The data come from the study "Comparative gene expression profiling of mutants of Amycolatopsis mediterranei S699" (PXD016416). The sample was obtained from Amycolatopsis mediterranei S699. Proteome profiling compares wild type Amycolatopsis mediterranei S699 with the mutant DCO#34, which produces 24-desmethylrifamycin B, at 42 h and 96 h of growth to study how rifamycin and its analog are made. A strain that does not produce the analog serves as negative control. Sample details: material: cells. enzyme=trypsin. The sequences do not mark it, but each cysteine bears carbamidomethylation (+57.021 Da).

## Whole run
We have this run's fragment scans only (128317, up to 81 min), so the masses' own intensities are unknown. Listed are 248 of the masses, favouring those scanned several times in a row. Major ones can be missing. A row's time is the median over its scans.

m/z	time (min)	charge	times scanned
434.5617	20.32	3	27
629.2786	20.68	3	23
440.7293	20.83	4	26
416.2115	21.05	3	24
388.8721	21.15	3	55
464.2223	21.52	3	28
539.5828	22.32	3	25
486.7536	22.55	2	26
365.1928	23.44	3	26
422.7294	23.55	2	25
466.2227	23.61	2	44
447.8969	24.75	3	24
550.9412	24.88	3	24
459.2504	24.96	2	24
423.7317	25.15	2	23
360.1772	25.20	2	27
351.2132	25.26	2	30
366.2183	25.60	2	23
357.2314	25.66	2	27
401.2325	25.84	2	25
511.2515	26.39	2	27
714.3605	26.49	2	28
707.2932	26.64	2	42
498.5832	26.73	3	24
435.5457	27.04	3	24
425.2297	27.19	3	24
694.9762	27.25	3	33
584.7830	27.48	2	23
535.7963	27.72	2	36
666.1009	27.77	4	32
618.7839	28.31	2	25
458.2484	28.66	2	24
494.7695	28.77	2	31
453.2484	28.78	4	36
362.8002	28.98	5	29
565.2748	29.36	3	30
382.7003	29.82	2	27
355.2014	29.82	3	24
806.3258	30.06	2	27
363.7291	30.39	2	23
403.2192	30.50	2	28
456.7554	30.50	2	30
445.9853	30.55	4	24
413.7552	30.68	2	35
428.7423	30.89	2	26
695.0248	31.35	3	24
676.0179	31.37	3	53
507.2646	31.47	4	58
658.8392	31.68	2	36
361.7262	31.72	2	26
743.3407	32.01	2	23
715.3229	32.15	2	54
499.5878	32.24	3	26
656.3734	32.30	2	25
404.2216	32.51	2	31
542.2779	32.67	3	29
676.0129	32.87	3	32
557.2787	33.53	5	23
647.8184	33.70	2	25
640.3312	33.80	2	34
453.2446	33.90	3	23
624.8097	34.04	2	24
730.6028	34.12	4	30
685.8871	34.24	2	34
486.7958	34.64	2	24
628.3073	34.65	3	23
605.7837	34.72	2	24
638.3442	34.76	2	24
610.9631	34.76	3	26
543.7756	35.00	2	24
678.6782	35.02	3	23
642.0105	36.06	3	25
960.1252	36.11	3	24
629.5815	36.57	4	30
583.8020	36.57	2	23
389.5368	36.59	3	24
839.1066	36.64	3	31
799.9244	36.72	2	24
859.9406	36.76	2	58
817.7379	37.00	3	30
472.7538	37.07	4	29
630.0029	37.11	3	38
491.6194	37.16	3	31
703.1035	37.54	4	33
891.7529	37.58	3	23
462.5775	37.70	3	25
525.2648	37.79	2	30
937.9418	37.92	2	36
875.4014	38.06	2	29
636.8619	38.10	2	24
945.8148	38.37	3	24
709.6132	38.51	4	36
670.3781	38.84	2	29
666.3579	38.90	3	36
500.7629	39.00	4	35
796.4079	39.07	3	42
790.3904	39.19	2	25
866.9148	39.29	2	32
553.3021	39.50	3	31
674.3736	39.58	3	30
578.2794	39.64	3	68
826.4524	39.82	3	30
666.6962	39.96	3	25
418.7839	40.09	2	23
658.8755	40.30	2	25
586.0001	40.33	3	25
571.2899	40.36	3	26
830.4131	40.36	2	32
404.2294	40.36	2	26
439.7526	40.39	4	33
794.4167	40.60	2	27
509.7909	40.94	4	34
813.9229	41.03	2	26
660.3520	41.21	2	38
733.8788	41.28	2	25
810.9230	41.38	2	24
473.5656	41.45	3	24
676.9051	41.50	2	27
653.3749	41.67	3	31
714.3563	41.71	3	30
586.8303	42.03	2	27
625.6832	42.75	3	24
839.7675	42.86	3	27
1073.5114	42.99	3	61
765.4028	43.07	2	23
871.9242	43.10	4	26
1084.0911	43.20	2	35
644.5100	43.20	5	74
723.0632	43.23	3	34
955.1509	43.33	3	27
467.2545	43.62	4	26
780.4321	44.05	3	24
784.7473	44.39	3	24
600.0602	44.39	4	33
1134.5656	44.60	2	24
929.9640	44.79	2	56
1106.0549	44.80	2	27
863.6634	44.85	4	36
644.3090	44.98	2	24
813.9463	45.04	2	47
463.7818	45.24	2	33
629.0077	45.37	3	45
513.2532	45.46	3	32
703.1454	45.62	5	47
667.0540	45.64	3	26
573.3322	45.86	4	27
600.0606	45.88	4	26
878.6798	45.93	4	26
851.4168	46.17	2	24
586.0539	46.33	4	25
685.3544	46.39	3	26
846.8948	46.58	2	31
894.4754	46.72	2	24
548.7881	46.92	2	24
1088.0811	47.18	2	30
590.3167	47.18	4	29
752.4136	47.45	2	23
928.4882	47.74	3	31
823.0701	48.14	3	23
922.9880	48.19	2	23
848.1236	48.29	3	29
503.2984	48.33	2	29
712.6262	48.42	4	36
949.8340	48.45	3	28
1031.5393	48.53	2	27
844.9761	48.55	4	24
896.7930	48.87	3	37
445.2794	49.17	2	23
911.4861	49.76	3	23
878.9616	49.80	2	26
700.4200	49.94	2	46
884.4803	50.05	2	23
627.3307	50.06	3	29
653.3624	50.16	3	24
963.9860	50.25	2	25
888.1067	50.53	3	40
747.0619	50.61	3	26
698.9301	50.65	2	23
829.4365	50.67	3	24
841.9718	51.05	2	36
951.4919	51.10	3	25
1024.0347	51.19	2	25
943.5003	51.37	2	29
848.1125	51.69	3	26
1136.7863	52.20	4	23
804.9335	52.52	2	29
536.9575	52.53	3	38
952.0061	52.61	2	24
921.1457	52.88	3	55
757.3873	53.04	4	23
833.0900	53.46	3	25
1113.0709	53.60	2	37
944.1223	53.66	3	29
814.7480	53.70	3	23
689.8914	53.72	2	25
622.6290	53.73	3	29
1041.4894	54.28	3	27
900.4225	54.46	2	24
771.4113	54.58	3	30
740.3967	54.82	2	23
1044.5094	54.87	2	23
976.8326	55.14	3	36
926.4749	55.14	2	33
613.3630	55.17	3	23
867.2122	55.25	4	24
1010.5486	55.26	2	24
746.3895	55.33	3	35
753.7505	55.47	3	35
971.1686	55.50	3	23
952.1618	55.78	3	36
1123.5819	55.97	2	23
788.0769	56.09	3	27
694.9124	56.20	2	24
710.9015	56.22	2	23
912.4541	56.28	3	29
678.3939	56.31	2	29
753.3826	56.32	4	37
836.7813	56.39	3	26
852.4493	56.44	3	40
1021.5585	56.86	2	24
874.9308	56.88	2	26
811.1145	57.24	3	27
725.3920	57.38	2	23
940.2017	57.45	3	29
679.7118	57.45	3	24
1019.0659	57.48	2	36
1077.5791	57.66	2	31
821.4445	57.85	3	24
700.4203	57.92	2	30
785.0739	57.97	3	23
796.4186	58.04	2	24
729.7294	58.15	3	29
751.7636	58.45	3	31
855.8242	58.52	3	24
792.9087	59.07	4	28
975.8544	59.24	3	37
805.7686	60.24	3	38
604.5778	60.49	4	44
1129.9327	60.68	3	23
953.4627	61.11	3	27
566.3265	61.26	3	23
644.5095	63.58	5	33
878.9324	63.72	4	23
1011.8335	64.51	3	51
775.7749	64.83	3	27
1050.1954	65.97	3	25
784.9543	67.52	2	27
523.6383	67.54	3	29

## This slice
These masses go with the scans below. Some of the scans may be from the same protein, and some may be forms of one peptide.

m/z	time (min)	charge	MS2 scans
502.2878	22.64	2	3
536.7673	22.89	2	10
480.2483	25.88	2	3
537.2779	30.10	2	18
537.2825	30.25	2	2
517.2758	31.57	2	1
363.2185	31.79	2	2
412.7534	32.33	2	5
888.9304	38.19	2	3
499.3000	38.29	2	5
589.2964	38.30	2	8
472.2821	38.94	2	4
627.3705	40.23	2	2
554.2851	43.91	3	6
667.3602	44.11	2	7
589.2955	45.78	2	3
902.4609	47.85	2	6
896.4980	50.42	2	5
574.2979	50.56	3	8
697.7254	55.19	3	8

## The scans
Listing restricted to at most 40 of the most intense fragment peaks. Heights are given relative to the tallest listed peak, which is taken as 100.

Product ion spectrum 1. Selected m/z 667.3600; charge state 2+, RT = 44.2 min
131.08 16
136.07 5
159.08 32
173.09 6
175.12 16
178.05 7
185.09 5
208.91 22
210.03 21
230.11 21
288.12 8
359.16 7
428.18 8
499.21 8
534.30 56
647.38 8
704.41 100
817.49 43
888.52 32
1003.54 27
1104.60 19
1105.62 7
Explained peaks:
- y_1+, 175.12
- y_4+, 534.30
- y_5+, 647.38
- y_6+, 704.41
- y_7+, 817.49
- y_8+, 888.52
- y_9+, 1003.54
- y_10+, 1104.60
- b_2+, 159.08
- b_3+, 230.11
- b_5-H2O+, 428.18
- b_6-H2O+, 499.21
- a_2+, 131.08
- AT internal, 173.09
- ATD internal, 288.12
- AATD internal, 359.16
- Y immonium, 136.07
Match: SAATDALGLPVYR
Match confidence: almost certain
Competing matches: n/a
From: Phospho-2-dehydro-3-deoxyheptonate aldolase (RAM_11765, A0A9R0U7Q0)

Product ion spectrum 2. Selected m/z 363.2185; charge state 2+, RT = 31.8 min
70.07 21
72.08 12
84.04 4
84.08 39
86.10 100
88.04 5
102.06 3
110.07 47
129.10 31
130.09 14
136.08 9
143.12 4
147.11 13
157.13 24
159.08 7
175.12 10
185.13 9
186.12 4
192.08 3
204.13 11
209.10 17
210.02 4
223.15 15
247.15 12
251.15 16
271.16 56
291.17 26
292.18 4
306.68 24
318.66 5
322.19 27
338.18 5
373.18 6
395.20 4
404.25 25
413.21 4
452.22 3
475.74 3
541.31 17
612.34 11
Explained peaks:
- y_1+, 147.11
- y_2+, 204.13
- y_3+, 291.17
- y_4+, 404.25
- y_5+, 541.31
- y_5++, 271.16
- y_6+, 612.34
- y_6++, 306.68
- b_2+, 185.13
- b_3+, 322.19
- y_1-H2O+, 129.10
- y_1-NH3+, 130.09
- y_2-H2O+, 186.12
- a_2+, 157.13
- AH internal, 209.10
- HI-CO internal, 223.15
- HI internal, 251.15
- HIS internal, 338.18
- HISG internal, 395.20
- K-NH3 immonium, 84.08
- L/I immonium, 86.10
- H immonium, 110.07
Match: LAHISGK
Match confidence: almost certain
Competing matches: n/a
From: Translation initiation factor IF-1 (infA, A0A9R0U641)

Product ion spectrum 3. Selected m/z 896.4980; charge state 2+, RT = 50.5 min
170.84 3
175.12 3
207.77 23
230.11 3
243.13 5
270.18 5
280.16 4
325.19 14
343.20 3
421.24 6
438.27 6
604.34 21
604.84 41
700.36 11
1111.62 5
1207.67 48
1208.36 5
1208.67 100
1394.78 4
Explained peaks:
- y_1+, 175.12
- y_6+, 700.36
- y_11+, 1207.67
- y_11++, 604.34
- b_3+, 270.18
Match: GVLESVPPITVPAEIDR
Match confidence: highly likely
Competing matches: n/a
From: Phospho-2-dehydro-3-deoxyheptonate aldolase (RAM_11765, A0A9R0U7Q0)

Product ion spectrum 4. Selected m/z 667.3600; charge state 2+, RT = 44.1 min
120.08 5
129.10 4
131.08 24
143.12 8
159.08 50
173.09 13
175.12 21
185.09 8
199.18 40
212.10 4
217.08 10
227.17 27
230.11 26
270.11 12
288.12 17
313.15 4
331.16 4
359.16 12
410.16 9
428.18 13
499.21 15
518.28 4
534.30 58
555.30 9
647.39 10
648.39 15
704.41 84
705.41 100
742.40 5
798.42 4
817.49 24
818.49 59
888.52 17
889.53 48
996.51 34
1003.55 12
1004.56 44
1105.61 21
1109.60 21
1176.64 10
Same precursor as scan 1 and at about the same time. Recurring here: that scan's b_3+, y_1+, y_4+, y_5+, y_6+, y_7+, y_8+ and y_9+.
Explained peaks:
- y_1+, 175.12
- y_4+, 534.30
- y_5+, 647.39
- y_6+, 704.41
- y_7+, 817.49
- y_8+, 888.52
- y_9+, 1003.55
- b_2+, 159.08
- b_3+, 230.11
- b_4+, 331.16
- b_3-H2O+, 212.10
- b_4-H2O+, 313.15
- b_5-H2O+, 428.18
- b_6-H2O+, 499.21
- a_2+, 131.08
- AT internal, 173.09
- TD internal, 217.08
- ATD-H2O internal, 270.11
- ATD internal, 288.12
- AATD internal, 359.16
Match: SAATDALGLPVYR
Match confidence: almost certain
Competing matches: n/a
From: Phospho-2-dehydro-3-deoxyheptonate aldolase (RAM_11765, A0A9R0U7Q0)

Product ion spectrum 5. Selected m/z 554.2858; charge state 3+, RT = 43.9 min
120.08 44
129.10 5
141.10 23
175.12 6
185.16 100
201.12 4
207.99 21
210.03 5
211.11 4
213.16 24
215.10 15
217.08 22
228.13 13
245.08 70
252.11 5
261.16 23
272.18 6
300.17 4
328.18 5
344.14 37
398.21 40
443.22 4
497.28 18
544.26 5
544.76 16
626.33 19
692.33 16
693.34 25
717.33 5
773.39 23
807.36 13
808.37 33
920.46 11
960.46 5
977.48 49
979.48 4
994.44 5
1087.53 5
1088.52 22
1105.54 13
Explained peaks:
- y_2+, 261.16
- y_3+, 398.21
- y_4+, 497.28
- y_5+, 626.33
- y_6+, 773.39
- y_7+, 920.46
- y_8+, 977.48
- y_9+, 1105.54
- b_2+, 213.16
- b_3+, 328.18
- y_1-H2O+, 129.10
- y_8-NH3+, 960.46
- y_9-H2O+, 1087.53
- y_9-NH3+, 1088.52
- y_9-H2O++, 544.26
- y_9-NH3++, 544.76
- b_12-NH3++, 692.33
- a_2+, 185.16
- VD internal, 215.10
- DE-CO internal, 217.08
- VQ internal, 228.13
- DE internal, 245.08
- HN internal, 252.11
- VDE internal, 344.14
- VDEV internal, 443.22
- F immonium, 120.08
Match: IVDEVQGFFEVHNK
Match confidence: highly likely
Competing matches: n/a
From: Phospho-2-dehydro-3-deoxyheptonate aldolase (RAM_11765, A0A9R0U7Q0)

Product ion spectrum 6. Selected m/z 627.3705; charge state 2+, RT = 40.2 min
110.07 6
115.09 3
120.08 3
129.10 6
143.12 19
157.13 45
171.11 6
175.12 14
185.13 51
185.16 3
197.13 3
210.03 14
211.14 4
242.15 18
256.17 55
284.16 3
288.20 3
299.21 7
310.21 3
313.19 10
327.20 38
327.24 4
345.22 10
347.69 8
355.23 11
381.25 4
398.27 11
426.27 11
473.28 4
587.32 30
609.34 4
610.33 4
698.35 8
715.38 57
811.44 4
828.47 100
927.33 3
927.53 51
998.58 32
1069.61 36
Explained peaks:
- y_1+, 175.12
- y_2+, 288.20
- y_3+, 345.22
- y_4+, 473.28
- y_5+, 587.32
- y_6+, 715.38
- y_7+, 828.47
- y_8+, 927.53
- y_9+, 998.58
- y_10+, 1069.61
- b_2+, 185.13
- b_3+, 256.17
- b_4+, 327.20
- b_5+, 426.27
- y_6-NH3+, 698.35
- y_7-NH3+, 811.44
- a_2+, 157.13
- a_4+, 299.21
- a_5+, 398.27
- AV-CO internal, 143.12
- AV internal, 171.11
- LQ internal, 242.15
- LAAV internal, 355.23
Match: ALAAVLQNQGLR
Match confidence: almost certain
Competing matches: n/a
From: HEPN domain-containing protein (RAM_41340, A0A9R0P5T4)

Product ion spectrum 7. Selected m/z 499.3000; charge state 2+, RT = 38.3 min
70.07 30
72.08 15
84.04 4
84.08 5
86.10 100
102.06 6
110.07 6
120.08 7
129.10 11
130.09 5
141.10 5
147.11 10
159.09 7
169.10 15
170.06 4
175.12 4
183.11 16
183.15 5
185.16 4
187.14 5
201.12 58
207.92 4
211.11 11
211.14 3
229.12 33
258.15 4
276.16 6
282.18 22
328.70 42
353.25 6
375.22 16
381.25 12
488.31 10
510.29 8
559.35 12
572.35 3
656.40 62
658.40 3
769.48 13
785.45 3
Explained peaks:
- y_1+, 147.11
- y_2+, 276.16
- y_3+, 375.22
- y_4+, 488.31
- y_5+, 559.35
- y_6+, 656.40
- y_6++, 328.70
- y_7+, 769.48
- b_2+, 229.12
- b_5+, 510.29
- y_1-H2O+, 129.10
- y_1-NH3+, 130.09
- y_2-H2O+, 258.15
- b_2-H2O+, 211.11
- a_1+, 102.06
- a_2+, 201.12
- PA-CO internal, 141.10
- PA internal, 169.10
- LP-CO internal, 183.15
- LP internal, 211.14
- LPA internal, 282.18
- VLPA internal, 381.25
- P immonium, 70.07
- V immonium, 72.08
- E-H2O immonium, 84.04
- K-NH3 immonium, 84.08
- L/I immonium, 86.10
Match: EVLPAIVEK
Match confidence: almost certain
Competing matches: n/a
From: Phospho-2-dehydro-3-deoxyheptonate aldolase (RAM_11765, A0A9R0U7Q0)

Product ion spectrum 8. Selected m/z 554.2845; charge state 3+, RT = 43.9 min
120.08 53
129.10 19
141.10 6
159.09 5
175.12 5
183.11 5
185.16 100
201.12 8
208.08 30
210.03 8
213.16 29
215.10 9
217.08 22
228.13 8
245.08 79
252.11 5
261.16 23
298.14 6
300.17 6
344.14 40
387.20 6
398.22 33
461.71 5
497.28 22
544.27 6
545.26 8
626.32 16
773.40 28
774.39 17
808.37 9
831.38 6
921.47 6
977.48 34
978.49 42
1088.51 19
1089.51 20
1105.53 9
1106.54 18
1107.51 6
The same precursor as scan 5 and at about the same time. Shared peaks include that scan's b_2+, y_2+, y_3+, y_4+, y_5+, y_6+, y_8+ and y_9+.
Explained peaks:
- y_2+, 261.16
- y_3+, 398.22
- y_4+, 497.28
- y_5+, 626.32
- y_6+, 773.40
- y_6++, 387.20
- y_8+, 977.48
- y_9+, 1105.53
- b_2+, 213.16
- y_1-H2O+, 129.10
- y_9-NH3+, 1088.51
- y_9-H2O++, 544.27
- a_2+, 185.16
- VD internal, 215.10
- DE-CO internal, 217.08
- VQ internal, 228.13
- DE internal, 245.08
- HN internal, 252.11
- VDE internal, 344.14
- F immonium, 120.08
- y_9-NH3+ isotope, 1089.51
Match: IVDEVQGFFEVHNK
Match confidence: almost certain
Competing matches: n/a
From: Phospho-2-dehydro-3-deoxyheptonate aldolase (RAM_11765, A0A9R0U7Q0)

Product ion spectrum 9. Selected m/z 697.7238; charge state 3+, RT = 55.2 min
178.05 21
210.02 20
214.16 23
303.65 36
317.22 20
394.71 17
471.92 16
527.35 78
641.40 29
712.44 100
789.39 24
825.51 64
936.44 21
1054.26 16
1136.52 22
Explained peaks:
- y_3+, 317.22
- y_5+, 527.35
- y_6+, 641.40
- y_8+, 825.51
- b_8-NH3+, 789.39
- b_8-H2O++, 394.71
- b_9-NH3+, 936.44
- b_11-NH3+, 1136.52
- a_2+, 214.16
Match: QLDGAHIAFAELLANPIGLK
Match confidence: highly likely
Competing matches: n/a
From: Phospho-2-dehydro-3-deoxyheptonate aldolase (RAM_11765, A0A9R0U7Q0)

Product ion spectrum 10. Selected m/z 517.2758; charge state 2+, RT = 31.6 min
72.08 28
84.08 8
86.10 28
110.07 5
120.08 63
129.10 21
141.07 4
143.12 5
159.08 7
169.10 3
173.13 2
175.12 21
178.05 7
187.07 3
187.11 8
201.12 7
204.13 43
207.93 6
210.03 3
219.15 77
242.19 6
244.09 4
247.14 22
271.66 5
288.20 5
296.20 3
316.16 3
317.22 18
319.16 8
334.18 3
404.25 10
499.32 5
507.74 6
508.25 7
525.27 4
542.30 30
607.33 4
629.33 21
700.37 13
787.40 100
Explained peaks:
- y_1+, 175.12
- y_5+, 542.30
- y_5++, 271.66
- y_6+, 629.33
- y_7+, 700.37
- y_8+, 787.40
- b_2+, 247.14
- b_3+, 334.18
- y_5-NH3+, 525.27
- b_3-H2O+, 316.16
- a_2+, 219.15
- SA-H2O internal, 141.07
- SA internal, 159.08
- PA internal, 169.10
- VS internal, 187.11
- V immonium, 72.08
- F immonium, 120.08
Match: FVSASPAAQR
Match confidence: almost certain
Competing matches: n/a
From: Phospho-2-dehydro-3-deoxyheptonate aldolase (RAM_11765, A0A9R0U7Q0)

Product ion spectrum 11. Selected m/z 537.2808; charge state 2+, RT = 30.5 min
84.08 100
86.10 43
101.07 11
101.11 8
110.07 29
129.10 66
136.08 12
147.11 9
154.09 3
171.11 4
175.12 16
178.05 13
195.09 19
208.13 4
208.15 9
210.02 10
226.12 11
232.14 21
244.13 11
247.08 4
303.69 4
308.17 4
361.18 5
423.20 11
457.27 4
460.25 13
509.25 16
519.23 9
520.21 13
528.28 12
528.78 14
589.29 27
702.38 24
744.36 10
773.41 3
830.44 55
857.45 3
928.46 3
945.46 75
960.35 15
Explained peaks:
- y_1+, 175.12
- y_2+, 232.14
- y_3+, 361.18
- y_4+, 460.25
- y_5+, 589.29
- y_6+, 702.38
- y_7+, 773.41
- y_8+, 830.44
- y_9+, 945.46
- b_2+, 244.13
- b_2-H2O+, 226.12
- a_1+, 101.11
- parent-H2O++, 528.28
- K-NH3 immonium, 84.08
- L/I immonium, 86.10
- parent-H2O++ isotope, 528.78
Match: KDGAIEVEGR
Match confidence: almost certain
Competing matches: n/a
From: Translation initiation factor IF-1 (infA, A0A9R0U641)

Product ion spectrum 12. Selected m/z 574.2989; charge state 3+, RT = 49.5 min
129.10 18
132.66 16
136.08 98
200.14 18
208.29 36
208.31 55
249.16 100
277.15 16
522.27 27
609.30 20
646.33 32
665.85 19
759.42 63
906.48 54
Explained peaks:
- y_5+, 646.33
- y_6+, 759.42
- y_7+, 906.48
- y_8++, 522.27
- y_10++, 609.30
- y_11++, 665.85
- b_2+, 277.15
- a_2+, 249.16
- Y immonium, 136.08
Match: LYNLSSHFLWVGER
Match confidence: almost certain
Competing matches: n/a
From: Phospho-2-dehydro-3-deoxyheptonate aldolase (RAM_11765, A0A9R0U7Q0)

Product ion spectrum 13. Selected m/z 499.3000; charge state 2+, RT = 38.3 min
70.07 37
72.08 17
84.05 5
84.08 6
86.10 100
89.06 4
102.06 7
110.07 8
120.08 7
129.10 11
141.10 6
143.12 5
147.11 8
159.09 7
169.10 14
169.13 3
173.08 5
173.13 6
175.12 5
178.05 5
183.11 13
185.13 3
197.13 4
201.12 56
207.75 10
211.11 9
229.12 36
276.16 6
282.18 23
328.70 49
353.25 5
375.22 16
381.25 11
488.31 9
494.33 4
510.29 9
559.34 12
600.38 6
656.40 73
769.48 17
Same precursor as scan 7 and at about the same time. Recurring here: scan 7's y_1+, y_2+, y_3+, y_4+, y_5+, y_6+, y_6++ and y_7+.
Explained peaks:
- y_1+, 147.11
- y_2+, 276.16
- y_3+, 375.22
- y_4+, 488.31
- y_5+, 559.34
- y_6+, 656.40
- y_6++, 328.70
- y_7+, 769.48
- b_2+, 229.12
- b_5+, 510.29
- y_1-H2O+, 129.10
- b_2-H2O+, 211.11
- a_1+, 102.06
- a_2+, 201.12
- PA-CO internal, 141.10
- PA internal, 169.10
- AI internal, 185.13
- LPA internal, 282.18
- VLPA internal, 381.25
- P immonium, 70.07
- V immonium, 72.08
- E-H2O immonium, 84.05
- K-NH3 immonium, 84.08
- L/I immonium, 86.10
Match: EVLPAIVEK
Match confidence: almost certain
Competing matches: n/a
From: Phospho-2-dehydro-3-deoxyheptonate aldolase (RAM_11765, A0A9R0U7Q0)

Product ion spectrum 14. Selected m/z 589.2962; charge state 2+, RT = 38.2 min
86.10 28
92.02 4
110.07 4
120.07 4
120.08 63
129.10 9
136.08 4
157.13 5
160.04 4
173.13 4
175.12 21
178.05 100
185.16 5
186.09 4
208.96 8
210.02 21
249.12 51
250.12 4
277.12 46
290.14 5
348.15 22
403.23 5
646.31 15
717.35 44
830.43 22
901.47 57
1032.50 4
Explained peaks:
- y_1+, 175.12
- y_2+, 290.14
- y_3+, 403.23
- y_6+, 717.35
- y_7+, 830.43
- y_8+, 901.47
- b_2+, 277.12
- b_3+, 348.15
- b_6+, 646.31
- a_2+, 249.12
- L/I immonium, 86.10
- F immonium, 120.08
Match: FEALANEIDR
Match confidence: almost certain
Competing matches: n/a
From: Phospho-2-dehydro-3-deoxyheptonate aldolase (RAM_11765, A0A9R0U7Q0)

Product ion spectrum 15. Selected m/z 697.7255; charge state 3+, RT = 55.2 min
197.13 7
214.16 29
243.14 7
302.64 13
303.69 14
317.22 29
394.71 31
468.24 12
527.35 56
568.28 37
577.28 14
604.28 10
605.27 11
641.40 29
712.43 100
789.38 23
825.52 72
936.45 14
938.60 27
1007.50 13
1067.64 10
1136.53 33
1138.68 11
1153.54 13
The same precursor as scan 9 and at about the same time. Recurring here: that scan's y_3+, y_5+, y_6+ and y_8+.
Explained peaks:
- y_3+, 317.22
- y_5+, 527.35
- y_6+, 641.40
- y_7+, 712.43
- y_8+, 825.52
- y_9+, 938.60
- y_10+, 1067.64
- y_11+, 1138.68
- b_11++, 577.28
- b_6-H2O+, 604.28
- b_6-NH3+, 605.27
- b_6-H2O++, 302.64
- b_8-NH3+, 789.38
- b_8-H2O++, 394.71
- b_9-NH3+, 936.45
- b_9-H2O++, 468.24
- b_10-NH3+, 1007.50
- b_11-NH3+, 1136.53
- b_11-H2O++, 568.28
- a_2+, 214.16
- EL internal, 243.14
Match: QLDGAHIAFAELLANPIGLK
Match confidence: highly likely
Competing matches: n/a
From: Phospho-2-dehydro-3-deoxyheptonate aldolase (RAM_11765, A0A9R0U7Q0)

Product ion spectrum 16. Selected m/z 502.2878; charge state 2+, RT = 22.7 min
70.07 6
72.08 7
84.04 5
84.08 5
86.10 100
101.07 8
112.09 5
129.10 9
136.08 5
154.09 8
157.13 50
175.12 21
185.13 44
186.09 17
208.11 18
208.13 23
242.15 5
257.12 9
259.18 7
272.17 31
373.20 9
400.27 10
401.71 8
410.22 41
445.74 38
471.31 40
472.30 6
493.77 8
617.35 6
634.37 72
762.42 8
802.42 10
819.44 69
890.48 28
Explained peaks:
- y_1+, 175.12
- y_2+, 272.17
- y_3+, 400.27
- y_4+, 471.31
- y_5+, 634.37
- y_6+, 762.42
- y_7+, 819.44
- y_7++, 410.22
- y_8+, 890.48
- y_8++, 445.74
- b_2+, 185.13
- b_3+, 242.15
- y_5-NH3+, 617.35
- y_6-NH3++, 373.20
- y_7-NH3+, 802.42
- y_7-NH3++, 401.71
- a_2+, 157.13
- parent-NH3++, 493.77
- GQ internal, 186.09
- AGQ internal, 257.12
- P immonium, 70.07
- Q-NH3 immonium, 84.04
- K-NH3 immonium, 84.08
- L/I immonium, 86.10
- Q immonium, 101.07
- R-NH3 immonium, 112.09
- Y immonium, 136.08
Match: IAGQYAKPR
Match confidence: almost certain
Competing matches: n/a
From: Phospho-2-dehydro-3-deoxyheptonate aldolase (RAM_11765, A0A9R0U7Q0)

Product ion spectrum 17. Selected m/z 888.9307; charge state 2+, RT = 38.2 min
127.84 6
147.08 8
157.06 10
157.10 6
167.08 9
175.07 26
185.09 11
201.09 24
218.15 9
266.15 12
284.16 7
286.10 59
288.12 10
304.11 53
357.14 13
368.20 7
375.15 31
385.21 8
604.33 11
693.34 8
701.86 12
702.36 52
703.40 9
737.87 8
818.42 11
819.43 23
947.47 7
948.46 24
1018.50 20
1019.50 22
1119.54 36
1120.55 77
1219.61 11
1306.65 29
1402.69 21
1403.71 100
Explained peaks:
- y_2+, 218.15
- y_6+, 604.33
- y_7+, 703.40
- y_8+, 818.42
- y_9+, 947.47
- y_10+, 1018.50
- y_11+, 1119.54
- y_14+, 1402.69
- y_14++, 701.86
- b_2+, 175.07
- b_3+, 304.11
- b_4+, 375.15
- y_14-NH3++, 693.34
- b_2-H2O+, 157.06
- b_3-H2O+, 286.10
- b_4-H2O+, 357.14
- a_2+, 147.08
- PS-CO internal, 157.10
- PS-H2O internal, 167.08
- PS internal, 185.09
- EA internal, 201.09
- PSV-H2O internal, 266.15
- PSV internal, 284.16
- SEA internal, 288.12
- PSVT internal, 385.21
- y_10+ isotope, 1019.50
Match: SSEAPSVTAEDVTADVAK
Match confidence: almost certain
Competing matches: n/a
From: HEPN domain-containing protein (RAM_41340, A0A9R0P5T4)

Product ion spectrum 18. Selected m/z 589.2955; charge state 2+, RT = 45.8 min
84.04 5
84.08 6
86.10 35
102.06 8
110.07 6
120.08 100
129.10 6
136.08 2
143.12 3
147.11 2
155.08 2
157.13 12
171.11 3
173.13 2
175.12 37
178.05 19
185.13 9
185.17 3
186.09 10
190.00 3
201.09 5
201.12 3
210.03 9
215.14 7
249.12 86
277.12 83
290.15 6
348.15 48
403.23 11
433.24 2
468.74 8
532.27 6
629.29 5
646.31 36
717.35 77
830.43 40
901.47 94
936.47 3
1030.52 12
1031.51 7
Same precursor as scan 14, but 8 min later. Recurring here: that scan's b_3+, b_6+, y_1+, y_2+, y_3+, y_6+, y_7+ and y_8+.
Explained peaks:
- y_1+, 175.12
- y_2+, 290.15
- y_3+, 403.23
- y_6+, 717.35
- y_7+, 830.43
- y_8+, 901.47
- y_9+, 1030.52
- b_2+, 277.12
- b_3+, 348.15
- b_6+, 646.31
- b_6-NH3+, 629.29
- a_2+, 249.12
- AL-CO internal, 157.13
- AL internal, 185.13
- EA internal, 201.09
- E-H2O immonium, 84.04
- L/I immonium, 86.10
- E immonium, 102.06
- F immonium, 120.08
Match: FEALANEIDR
Match confidence: almost certain
Competing matches: n/a
From: Phospho-2-dehydro-3-deoxyheptonate aldolase (RAM_11765, A0A9R0U7Q0)

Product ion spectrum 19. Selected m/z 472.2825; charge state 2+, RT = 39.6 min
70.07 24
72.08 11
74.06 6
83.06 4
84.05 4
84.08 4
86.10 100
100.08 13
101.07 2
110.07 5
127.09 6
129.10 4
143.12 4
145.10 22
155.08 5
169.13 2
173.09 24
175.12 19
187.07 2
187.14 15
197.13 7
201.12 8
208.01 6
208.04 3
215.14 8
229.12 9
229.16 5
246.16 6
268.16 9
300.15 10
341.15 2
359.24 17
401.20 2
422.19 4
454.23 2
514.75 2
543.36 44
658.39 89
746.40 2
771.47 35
Explained peaks:
- y_1+, 175.12
- y_2+, 246.16
- y_3+, 359.24
- y_5+, 543.36
- y_6+, 658.39
- y_7+, 771.47
- b_2+, 173.09
- b_4+, 401.20
- b_2-H2O+, 155.08
- b_3-H2O+, 268.16
- b_5-H2O+, 454.23
- a_2+, 145.10
- DA internal, 187.07
- TI-CO internal, 187.14
- TI-H2O internal, 197.13
- TI internal, 215.14
- IDA internal, 300.15
- T immonium, 74.06
- L/I immonium, 86.10
Match: ATIDALIAR
Match confidence: almost certain
Competing matches: n/a
From: HEPN domain-containing protein (RAM_41340, A0A9R0P5T4)

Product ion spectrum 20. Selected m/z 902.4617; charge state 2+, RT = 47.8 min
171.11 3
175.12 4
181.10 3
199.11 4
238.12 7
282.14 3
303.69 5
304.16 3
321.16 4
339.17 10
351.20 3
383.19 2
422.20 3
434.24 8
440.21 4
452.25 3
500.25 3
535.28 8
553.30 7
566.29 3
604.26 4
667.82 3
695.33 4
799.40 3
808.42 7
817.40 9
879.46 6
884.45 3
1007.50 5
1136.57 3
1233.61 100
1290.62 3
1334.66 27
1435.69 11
Explained peaks:
- y_1+, 175.12
- y_2+, 304.16
- y_4+, 566.29
- y_5+, 695.33
- y_6+, 808.42
- y_7+, 879.46
- y_8+, 1007.50
- y_9+, 1136.57
- y_10+, 1233.61
- y_11+, 1334.66
- y_11++, 667.82
- y_12+, 1435.69
- y_14++, 817.40
- b_2+, 171.11
- b_4-H2O+, 351.20
- b_5-H2O+, 452.25
- b_6-H2O+, 553.30
- PT-H2O internal, 181.10
- PT internal, 199.11
Match: IGPTTTPEQALEYVER
Match confidence: almost certain
Competing matches: n/a
From: Phospho-2-dehydro-3-deoxyheptonate aldolase (RAM_11765, A0A9R0U7Q0)

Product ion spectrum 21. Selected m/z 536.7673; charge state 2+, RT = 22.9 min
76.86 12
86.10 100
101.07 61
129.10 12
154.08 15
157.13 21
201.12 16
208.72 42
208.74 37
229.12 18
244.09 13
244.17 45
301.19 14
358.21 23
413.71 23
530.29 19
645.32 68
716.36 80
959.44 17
Explained peaks:
- y_2+, 244.17
- y_3+, 358.21
- y_5+, 530.29
- y_6+, 645.32
- y_7+, 716.36
- y_9+, 959.44
- b_2+, 229.12
- y_1-H2O+, 129.10
- y_8-H2O++, 413.71
- a_2+, 201.12
- DQ internal, 244.09
- L/I immonium, 86.10
- Q immonium, 101.07
Match: LDQADATNPK
Match confidence: almost certain
Competing matches: n/a
From: Phospho-2-dehydro-3-deoxyheptonate aldolase (RAM_11765, A0A9R0U7Q0)

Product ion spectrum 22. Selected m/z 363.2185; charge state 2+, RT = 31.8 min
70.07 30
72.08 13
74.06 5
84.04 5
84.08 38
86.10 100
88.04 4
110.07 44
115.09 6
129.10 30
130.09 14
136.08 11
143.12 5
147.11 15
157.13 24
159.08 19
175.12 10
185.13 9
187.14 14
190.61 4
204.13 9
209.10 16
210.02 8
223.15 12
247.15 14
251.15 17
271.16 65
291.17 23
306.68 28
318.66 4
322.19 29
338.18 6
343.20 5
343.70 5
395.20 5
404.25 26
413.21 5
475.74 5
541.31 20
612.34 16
The same precursor as scan 2 and at about the same time. Shared peaks include scan 2's y_1+, y_2+, y_3+, y_4+, y_5+, y_5++, y_6+ and y_6++.
Explained peaks:
- y_1+, 147.11
- y_2+, 204.13
- y_3+, 291.17
- y_4+, 404.25
- y_5+, 541.31
- y_5++, 271.16
- y_6+, 612.34
- y_6++, 306.68
- b_2+, 185.13
- b_3+, 322.19
- y_1-H2O+, 129.10
- y_1-NH3+, 130.09
- a_2+, 157.13
- AH internal, 209.10
- HI-CO internal, 223.15
- HI internal, 251.15
- HIS internal, 338.18
- HISG internal, 395.20
- K-NH3 immonium, 84.08
- L/I immonium, 86.10
- H immonium, 110.07
Match: LAHISGK
Match confidence: almost certain
Competing matches: n/a
From: Translation initiation factor IF-1 (infA, A0A9R0U641)

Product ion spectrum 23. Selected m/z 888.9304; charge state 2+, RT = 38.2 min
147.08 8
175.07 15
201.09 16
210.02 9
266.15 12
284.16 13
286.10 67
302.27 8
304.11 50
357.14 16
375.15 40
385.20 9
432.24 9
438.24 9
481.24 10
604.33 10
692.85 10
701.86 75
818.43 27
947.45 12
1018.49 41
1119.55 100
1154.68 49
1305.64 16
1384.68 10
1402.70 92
Same precursor as scan 17 and at about the same time. The peaks in common include scan 17's b_4+, y_6+, y_8+, y_9+, y_10+, y_11+, y_14+ and y_14++.
Explained peaks:
- y_4+, 432.24
- y_6+, 604.33
- y_8+, 818.43
- y_9+, 947.45
- y_10+, 1018.49
- y_11+, 1119.55
- y_13+, 1305.64
- y_14+, 1402.70
- y_14++, 701.86
- b_2+, 175.07
- b_3+, 304.11
- b_4+, 375.15
- y_14-H2O+, 1384.68
- y_14-H2O++, 692.85
- b_3-H2O+, 286.10
- b_4-H2O+, 357.14
- a_2+, 147.08
- EA internal, 201.09
- PSV-H2O internal, 266.15
- PSV internal, 284.16
Match: SSEAPSVTAEDVTADVAK
Match confidence: almost certain
Competing matches: n/a
From: HEPN domain-containing protein (RAM_41340, A0A9R0P5T4)

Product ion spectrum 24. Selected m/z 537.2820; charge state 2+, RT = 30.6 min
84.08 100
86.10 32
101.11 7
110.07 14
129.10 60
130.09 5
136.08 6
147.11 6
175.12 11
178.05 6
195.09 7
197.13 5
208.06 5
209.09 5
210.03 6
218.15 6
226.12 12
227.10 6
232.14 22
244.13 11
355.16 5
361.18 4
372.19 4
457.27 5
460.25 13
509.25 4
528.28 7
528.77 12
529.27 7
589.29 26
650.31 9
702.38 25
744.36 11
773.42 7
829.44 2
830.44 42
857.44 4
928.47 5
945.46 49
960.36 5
The same precursor as scan 11 and at about the same time. Shared peaks include that scan's y_2+, y_3+, y_4+, y_5+, y_6+, y_7+, y_8+ and y_9+.
Explained peaks:
- y_1+, 175.12
- y_2+, 232.14
- y_3+, 361.18
- y_4+, 460.25
- y_5+, 589.29
- y_6+, 702.38
- y_7+, 773.42
- y_8+, 830.44
- y_9+, 945.46
- b_2+, 244.13
- b_4+, 372.19
- b_2-H2O+, 226.12
- b_2-NH3+, 227.10
- b_4-NH3+, 355.16
- a_1+, 101.11
- parent-H2O++, 528.28
- parent-NH3++, 528.77
- K-NH3 immonium, 84.08
- L/I immonium, 86.10
Match: KDGAIEVEGR
Match confidence: almost certain
Competing matches: n/a
From: Translation initiation factor IF-1 (infA, A0A9R0U641)

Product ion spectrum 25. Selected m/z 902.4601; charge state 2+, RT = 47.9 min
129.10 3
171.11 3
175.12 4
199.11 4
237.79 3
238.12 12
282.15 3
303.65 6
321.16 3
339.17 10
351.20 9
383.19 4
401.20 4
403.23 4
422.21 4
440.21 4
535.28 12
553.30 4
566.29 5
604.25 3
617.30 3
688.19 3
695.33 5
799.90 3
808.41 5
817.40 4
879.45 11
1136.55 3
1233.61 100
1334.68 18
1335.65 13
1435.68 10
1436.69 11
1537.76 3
The same precursor as scan 20 and at about the same time. The peaks in common include that scan's y_5+, y_6+, y_7+, y_9+, y_10+, y_11+, y_12+ and y_14++.
Explained peaks:
- y_1+, 175.12
- y_3+, 403.23
- y_4+, 566.29
- y_5+, 695.33
- y_6+, 808.41
- y_7+, 879.45
- y_9+, 1136.55
- y_10+, 1233.61
- y_10++, 617.30
- y_11+, 1334.68
- y_12+, 1435.68
- y_14++, 817.40
- b_2+, 171.11
- b_4-H2O+, 351.20
- b_6-H2O+, 553.30
- PT internal, 199.11
- PTTT internal, 401.20
- y_12+ isotope, 1436.69
Match: IGPTTTPEQALEYVER
Match confidence: almost certain
Competing matches: n/a
From: Phospho-2-dehydro-3-deoxyheptonate aldolase (RAM_11765, A0A9R0U7Q0)

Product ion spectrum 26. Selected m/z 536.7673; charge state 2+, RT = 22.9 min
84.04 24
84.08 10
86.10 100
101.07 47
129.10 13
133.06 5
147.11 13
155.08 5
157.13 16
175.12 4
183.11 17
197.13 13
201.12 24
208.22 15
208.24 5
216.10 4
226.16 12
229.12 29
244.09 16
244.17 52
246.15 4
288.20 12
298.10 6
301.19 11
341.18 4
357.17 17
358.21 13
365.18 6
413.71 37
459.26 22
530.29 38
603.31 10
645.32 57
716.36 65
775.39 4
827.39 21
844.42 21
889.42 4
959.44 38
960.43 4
Same precursor as scan 21 and at about the same time. Shared peaks include scan 21's b_2+, y_2+, y_3+, y_5+, y_6+, y_7+ and y_9+.
Explained peaks:
- y_1+, 147.11
- y_2+, 244.17
- y_3+, 358.21
- y_4+, 459.26
- y_5+, 530.29
- y_6+, 645.32
- y_7+, 716.36
- y_8+, 844.42
- y_9+, 959.44
- b_2+, 229.12
- b_3+, 357.17
- y_1-H2O+, 129.10
- y_2-H2O+, 226.16
- y_3-NH3+, 341.18
- y_8-NH3+, 827.39
- y_8-H2O++, 413.71
- a_2+, 201.12
- TN internal, 216.10
- DQ internal, 244.09
- Q-NH3 immonium, 84.04
- K-NH3 immonium, 84.08
- L/I immonium, 86.10
- Q immonium, 101.07
Match: LDQADATNPK
Match confidence: almost certain
Competing matches: n/a
From: Phospho-2-dehydro-3-deoxyheptonate aldolase (RAM_11765, A0A9R0U7Q0)

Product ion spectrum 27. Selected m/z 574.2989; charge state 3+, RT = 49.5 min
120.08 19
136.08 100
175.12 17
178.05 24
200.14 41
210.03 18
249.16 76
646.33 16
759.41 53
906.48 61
Same precursor as scan 12 and at about the same time. The peaks in common include scan 12's y_5+, y_6+ and y_7+.
Explained peaks:
- y_1+, 175.12
- y_5+, 646.33
- y_6+, 759.41
- y_7+, 906.48
- a_2+, 249.16
- F immonium, 120.08
- Y immonium, 136.08
Match: LYNLSSHFLWVGER
Match confidence: highly likely
Competing matches: n/a
From: Phospho-2-dehydro-3-deoxyheptonate aldolase (RAM_11765, A0A9R0U7Q0)

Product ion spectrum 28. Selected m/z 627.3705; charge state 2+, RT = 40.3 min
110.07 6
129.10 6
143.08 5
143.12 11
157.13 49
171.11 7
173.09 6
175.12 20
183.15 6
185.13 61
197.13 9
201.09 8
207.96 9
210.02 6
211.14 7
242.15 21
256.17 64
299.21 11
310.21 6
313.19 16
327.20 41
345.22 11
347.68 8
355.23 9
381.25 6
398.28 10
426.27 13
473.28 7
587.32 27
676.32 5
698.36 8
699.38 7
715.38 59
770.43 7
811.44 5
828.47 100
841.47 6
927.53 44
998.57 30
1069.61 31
Same precursor as scan 6 and at about the same time. Recurring here: scan 6's y_3+, y_4+, y_5+, y_6+, y_7+, y_8+, y_9+ and y_10+.
Explained peaks:
- y_1+, 175.12
- y_3+, 345.22
- y_4+, 473.28
- y_5+, 587.32
- y_6+, 715.38
- y_7+, 828.47
- y_8+, 927.53
- y_9+, 998.57
- y_10+, 1069.61
- b_2+, 185.13
- b_3+, 256.17
- b_4+, 327.20
- b_5+, 426.27
- y_6-NH3+, 698.36
- y_7-NH3+, 811.44
- a_2+, 157.13
- a_4+, 299.21
- a_5+, 398.28
- AA internal, 143.08
- AV-CO internal, 143.12
- AV internal, 171.11
- LQ internal, 242.15
- LAAV internal, 355.23
Match: ALAAVLQNQGLR
Match confidence: almost certain
Competing matches: n/a
From: HEPN domain-containing protein (RAM_41340, A0A9R0P5T4)

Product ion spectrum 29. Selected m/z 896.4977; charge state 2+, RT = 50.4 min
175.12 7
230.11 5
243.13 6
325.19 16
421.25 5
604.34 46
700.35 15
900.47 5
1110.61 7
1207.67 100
Same precursor as scan 3 and at about the same time. Recurring here: that scan's y_1+, y_6+, y_11+ and y_11++.
Explained peaks:
- y_1+, 175.12
- y_6+, 700.35
- y_8+, 900.47
- y_10+, 1110.61
- y_11+, 1207.67
- y_11++, 604.34
- LE internal, 243.13
Match: GVLESVPPITVPAEIDR
Match confidence: highly likely
Competing matches: n/a
From: Phospho-2-dehydro-3-deoxyheptonate aldolase (RAM_11765, A0A9R0U7Q0)

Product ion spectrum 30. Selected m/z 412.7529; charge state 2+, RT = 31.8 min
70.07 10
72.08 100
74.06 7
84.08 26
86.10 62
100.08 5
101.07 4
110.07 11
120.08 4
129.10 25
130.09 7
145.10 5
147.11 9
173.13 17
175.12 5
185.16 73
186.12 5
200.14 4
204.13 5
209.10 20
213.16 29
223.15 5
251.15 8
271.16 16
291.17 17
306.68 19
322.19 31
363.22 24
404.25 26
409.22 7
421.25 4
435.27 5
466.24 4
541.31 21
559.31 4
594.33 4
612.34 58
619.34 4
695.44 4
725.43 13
Compared with scan 2, the neutral mass is about 99.07 Da heavier. Recurring here: scan 2's y_1+, y_2+, y_3+, y_4+, y_5+, y_5++, y_6+ and y_6++. Shifted by that mass: that scan's b_3+ to 421.25 (b_4+ here).
Explained peaks:
- y_1+, 147.11
- y_2+, 204.13
- y_3+, 291.17
- y_4+, 404.25
- y_5+, 541.31
- y_5++, 271.16
- y_6+, 612.34
- y_6++, 306.68
- y_7+, 725.43
- y_7++, 363.22
- b_2+, 213.16
- b_4+, 421.25
- y_1-H2O+, 129.10
- y_1-NH3+, 130.09
- y_2-H2O+, 186.12
- y_6-H2O+, 594.33
- a_2+, 185.16
- AH internal, 209.10
- HI-CO internal, 223.15
- HI internal, 251.15
- LAH internal, 322.19
- AHIS internal, 409.22
- LAHI internal, 435.27
- V immonium, 72.08
- K-NH3 immonium, 84.08
- L/I immonium, 86.10
- H immonium, 110.07
Match: VLAHISGK
Match confidence: almost certain
Competing matches: n/a
From: Translation initiation factor IF-1 (infA, A0A9R0U641)

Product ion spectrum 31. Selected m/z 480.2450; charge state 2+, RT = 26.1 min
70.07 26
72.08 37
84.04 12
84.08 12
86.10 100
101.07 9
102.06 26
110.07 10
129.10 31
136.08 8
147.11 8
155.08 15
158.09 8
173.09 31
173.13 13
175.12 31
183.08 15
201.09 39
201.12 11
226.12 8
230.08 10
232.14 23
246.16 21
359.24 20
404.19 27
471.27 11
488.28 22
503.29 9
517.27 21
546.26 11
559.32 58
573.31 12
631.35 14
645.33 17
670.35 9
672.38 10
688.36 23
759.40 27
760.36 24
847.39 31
Explained peaks:
- y_1+, 175.12
- y_2+, 246.16
- y_3+, 359.24
- y_4+, 488.28
- y_5+, 559.32
- y_6+, 688.36
- y_7+, 759.40
- b_2+, 201.09
- y_1-NH3+, 158.09
- y_6-H2O+, 670.35
- b_2-H2O+, 183.08
- a_1+, 102.06
- a_2+, 173.09
- E-H2O immonium, 84.04
- L/I immonium, 86.10
Match: EAAEAELAR
Match confidence: almost certain
Competing matches: n/a
From: HEPN domain-containing protein (RAM_41340, A0A9R0P5T4)
Looks chimeric with: ISDQIGDGR, charge 2, m/z 480.74; its peaks: y_2+ 232.14, y_4+ 404.19, y_5+ 517.27, y_6+ 645.33, y_7+ 760.36, y_8+ 847.39

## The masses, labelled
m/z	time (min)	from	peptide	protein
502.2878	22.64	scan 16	IAGQYAKPR	Phospho-2-dehydro-3-deoxyheptonate aldolase (A0A9R0U7Q0)
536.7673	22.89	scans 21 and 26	LDQADATNPK	Phospho-2-dehydro-3-deoxyheptonate aldolase (A0A9R0U7Q0)
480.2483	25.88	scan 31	EAAEAELAR	HEPN domain-containing protein (A0A9R0P5T4)
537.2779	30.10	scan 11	KDGAIEVEGR	infA
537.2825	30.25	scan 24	KDGAIEVEGR	infA
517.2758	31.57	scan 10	FVSASPAAQR	Phospho-2-dehydro-3-deoxyheptonate aldolase (A0A9R0U7Q0)
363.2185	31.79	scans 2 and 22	LAHISGK	infA
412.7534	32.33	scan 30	VLAHISGK	infA
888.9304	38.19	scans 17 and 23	SSEAPSVTAEDVTADVAK	HEPN domain-containing protein (A0A9R0P5T4)
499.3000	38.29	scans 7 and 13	EVLPAIVEK	Phospho-2-dehydro-3-deoxyheptonate aldolase (A0A9R0U7Q0)
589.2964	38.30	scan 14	FEALANEIDR	Phospho-2-dehydro-3-deoxyheptonate aldolase (A0A9R0U7Q0)
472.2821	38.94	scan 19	ATIDALIAR	HEPN domain-containing protein (A0A9R0P5T4)
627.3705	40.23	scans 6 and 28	ALAAVLQNQGLR	HEPN domain-containing protein (A0A9R0P5T4)
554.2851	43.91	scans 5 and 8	IVDEVQGFFEVHNK	Phospho-2-dehydro-3-deoxyheptonate aldolase (A0A9R0U7Q0)
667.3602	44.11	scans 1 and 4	SAATDALGLPVYR	Phospho-2-dehydro-3-deoxyheptonate aldolase (A0A9R0U7Q0)
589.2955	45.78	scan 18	FEALANEIDR	Phospho-2-dehydro-3-deoxyheptonate aldolase (A0A9R0U7Q0)
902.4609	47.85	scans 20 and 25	IGPTTTPEQALEYVER	Phospho-2-dehydro-3-deoxyheptonate aldolase (A0A9R0U7Q0)
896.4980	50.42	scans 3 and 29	GVLESVPPITVPAEIDR	Phospho-2-dehydro-3-deoxyheptonate aldolase (A0A9R0U7Q0)
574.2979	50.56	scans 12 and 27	LYNLSSHFLWVGER	Phospho-2-dehydro-3-deoxyheptonate aldolase (A0A9R0U7Q0)
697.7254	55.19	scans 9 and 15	QLDGAHIAFAELLANPIGLK	Phospho-2-dehydro-3-deoxyheptonate aldolase (A0A9R0U7Q0)

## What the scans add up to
- Scans 1, 3, 4, 5, 7, 8, 9, 10, 12, 13, 14, 15, 16, 18, 20, 21, 25, 26, 27 and 29: 11 peptides of Phospho-2-dehydro-3-deoxyheptonate aldolase (RAM_11765, A0A9R0U7Q0). These scans cover residues 47-63, 124-145, 201-220, 258-281, 284-319, 342-350 and 384-397 of its 459 residues.
- Scans 2, 11, 22, 24 and 30: 3 peptides of Translation initiation factor IF-1 (infA, A0A9R0U641). These scans cover residues 4-13 and 33-40 of its 73 residues.
- Scans 6, 17, 19, 23, 28 and 31: 4 peptides of HEPN domain-containing protein (RAM_41340, A0A9R0P5T4). These scans cover residues 9-17, 28-36, 66-77 and 120-137 of its 155 residues.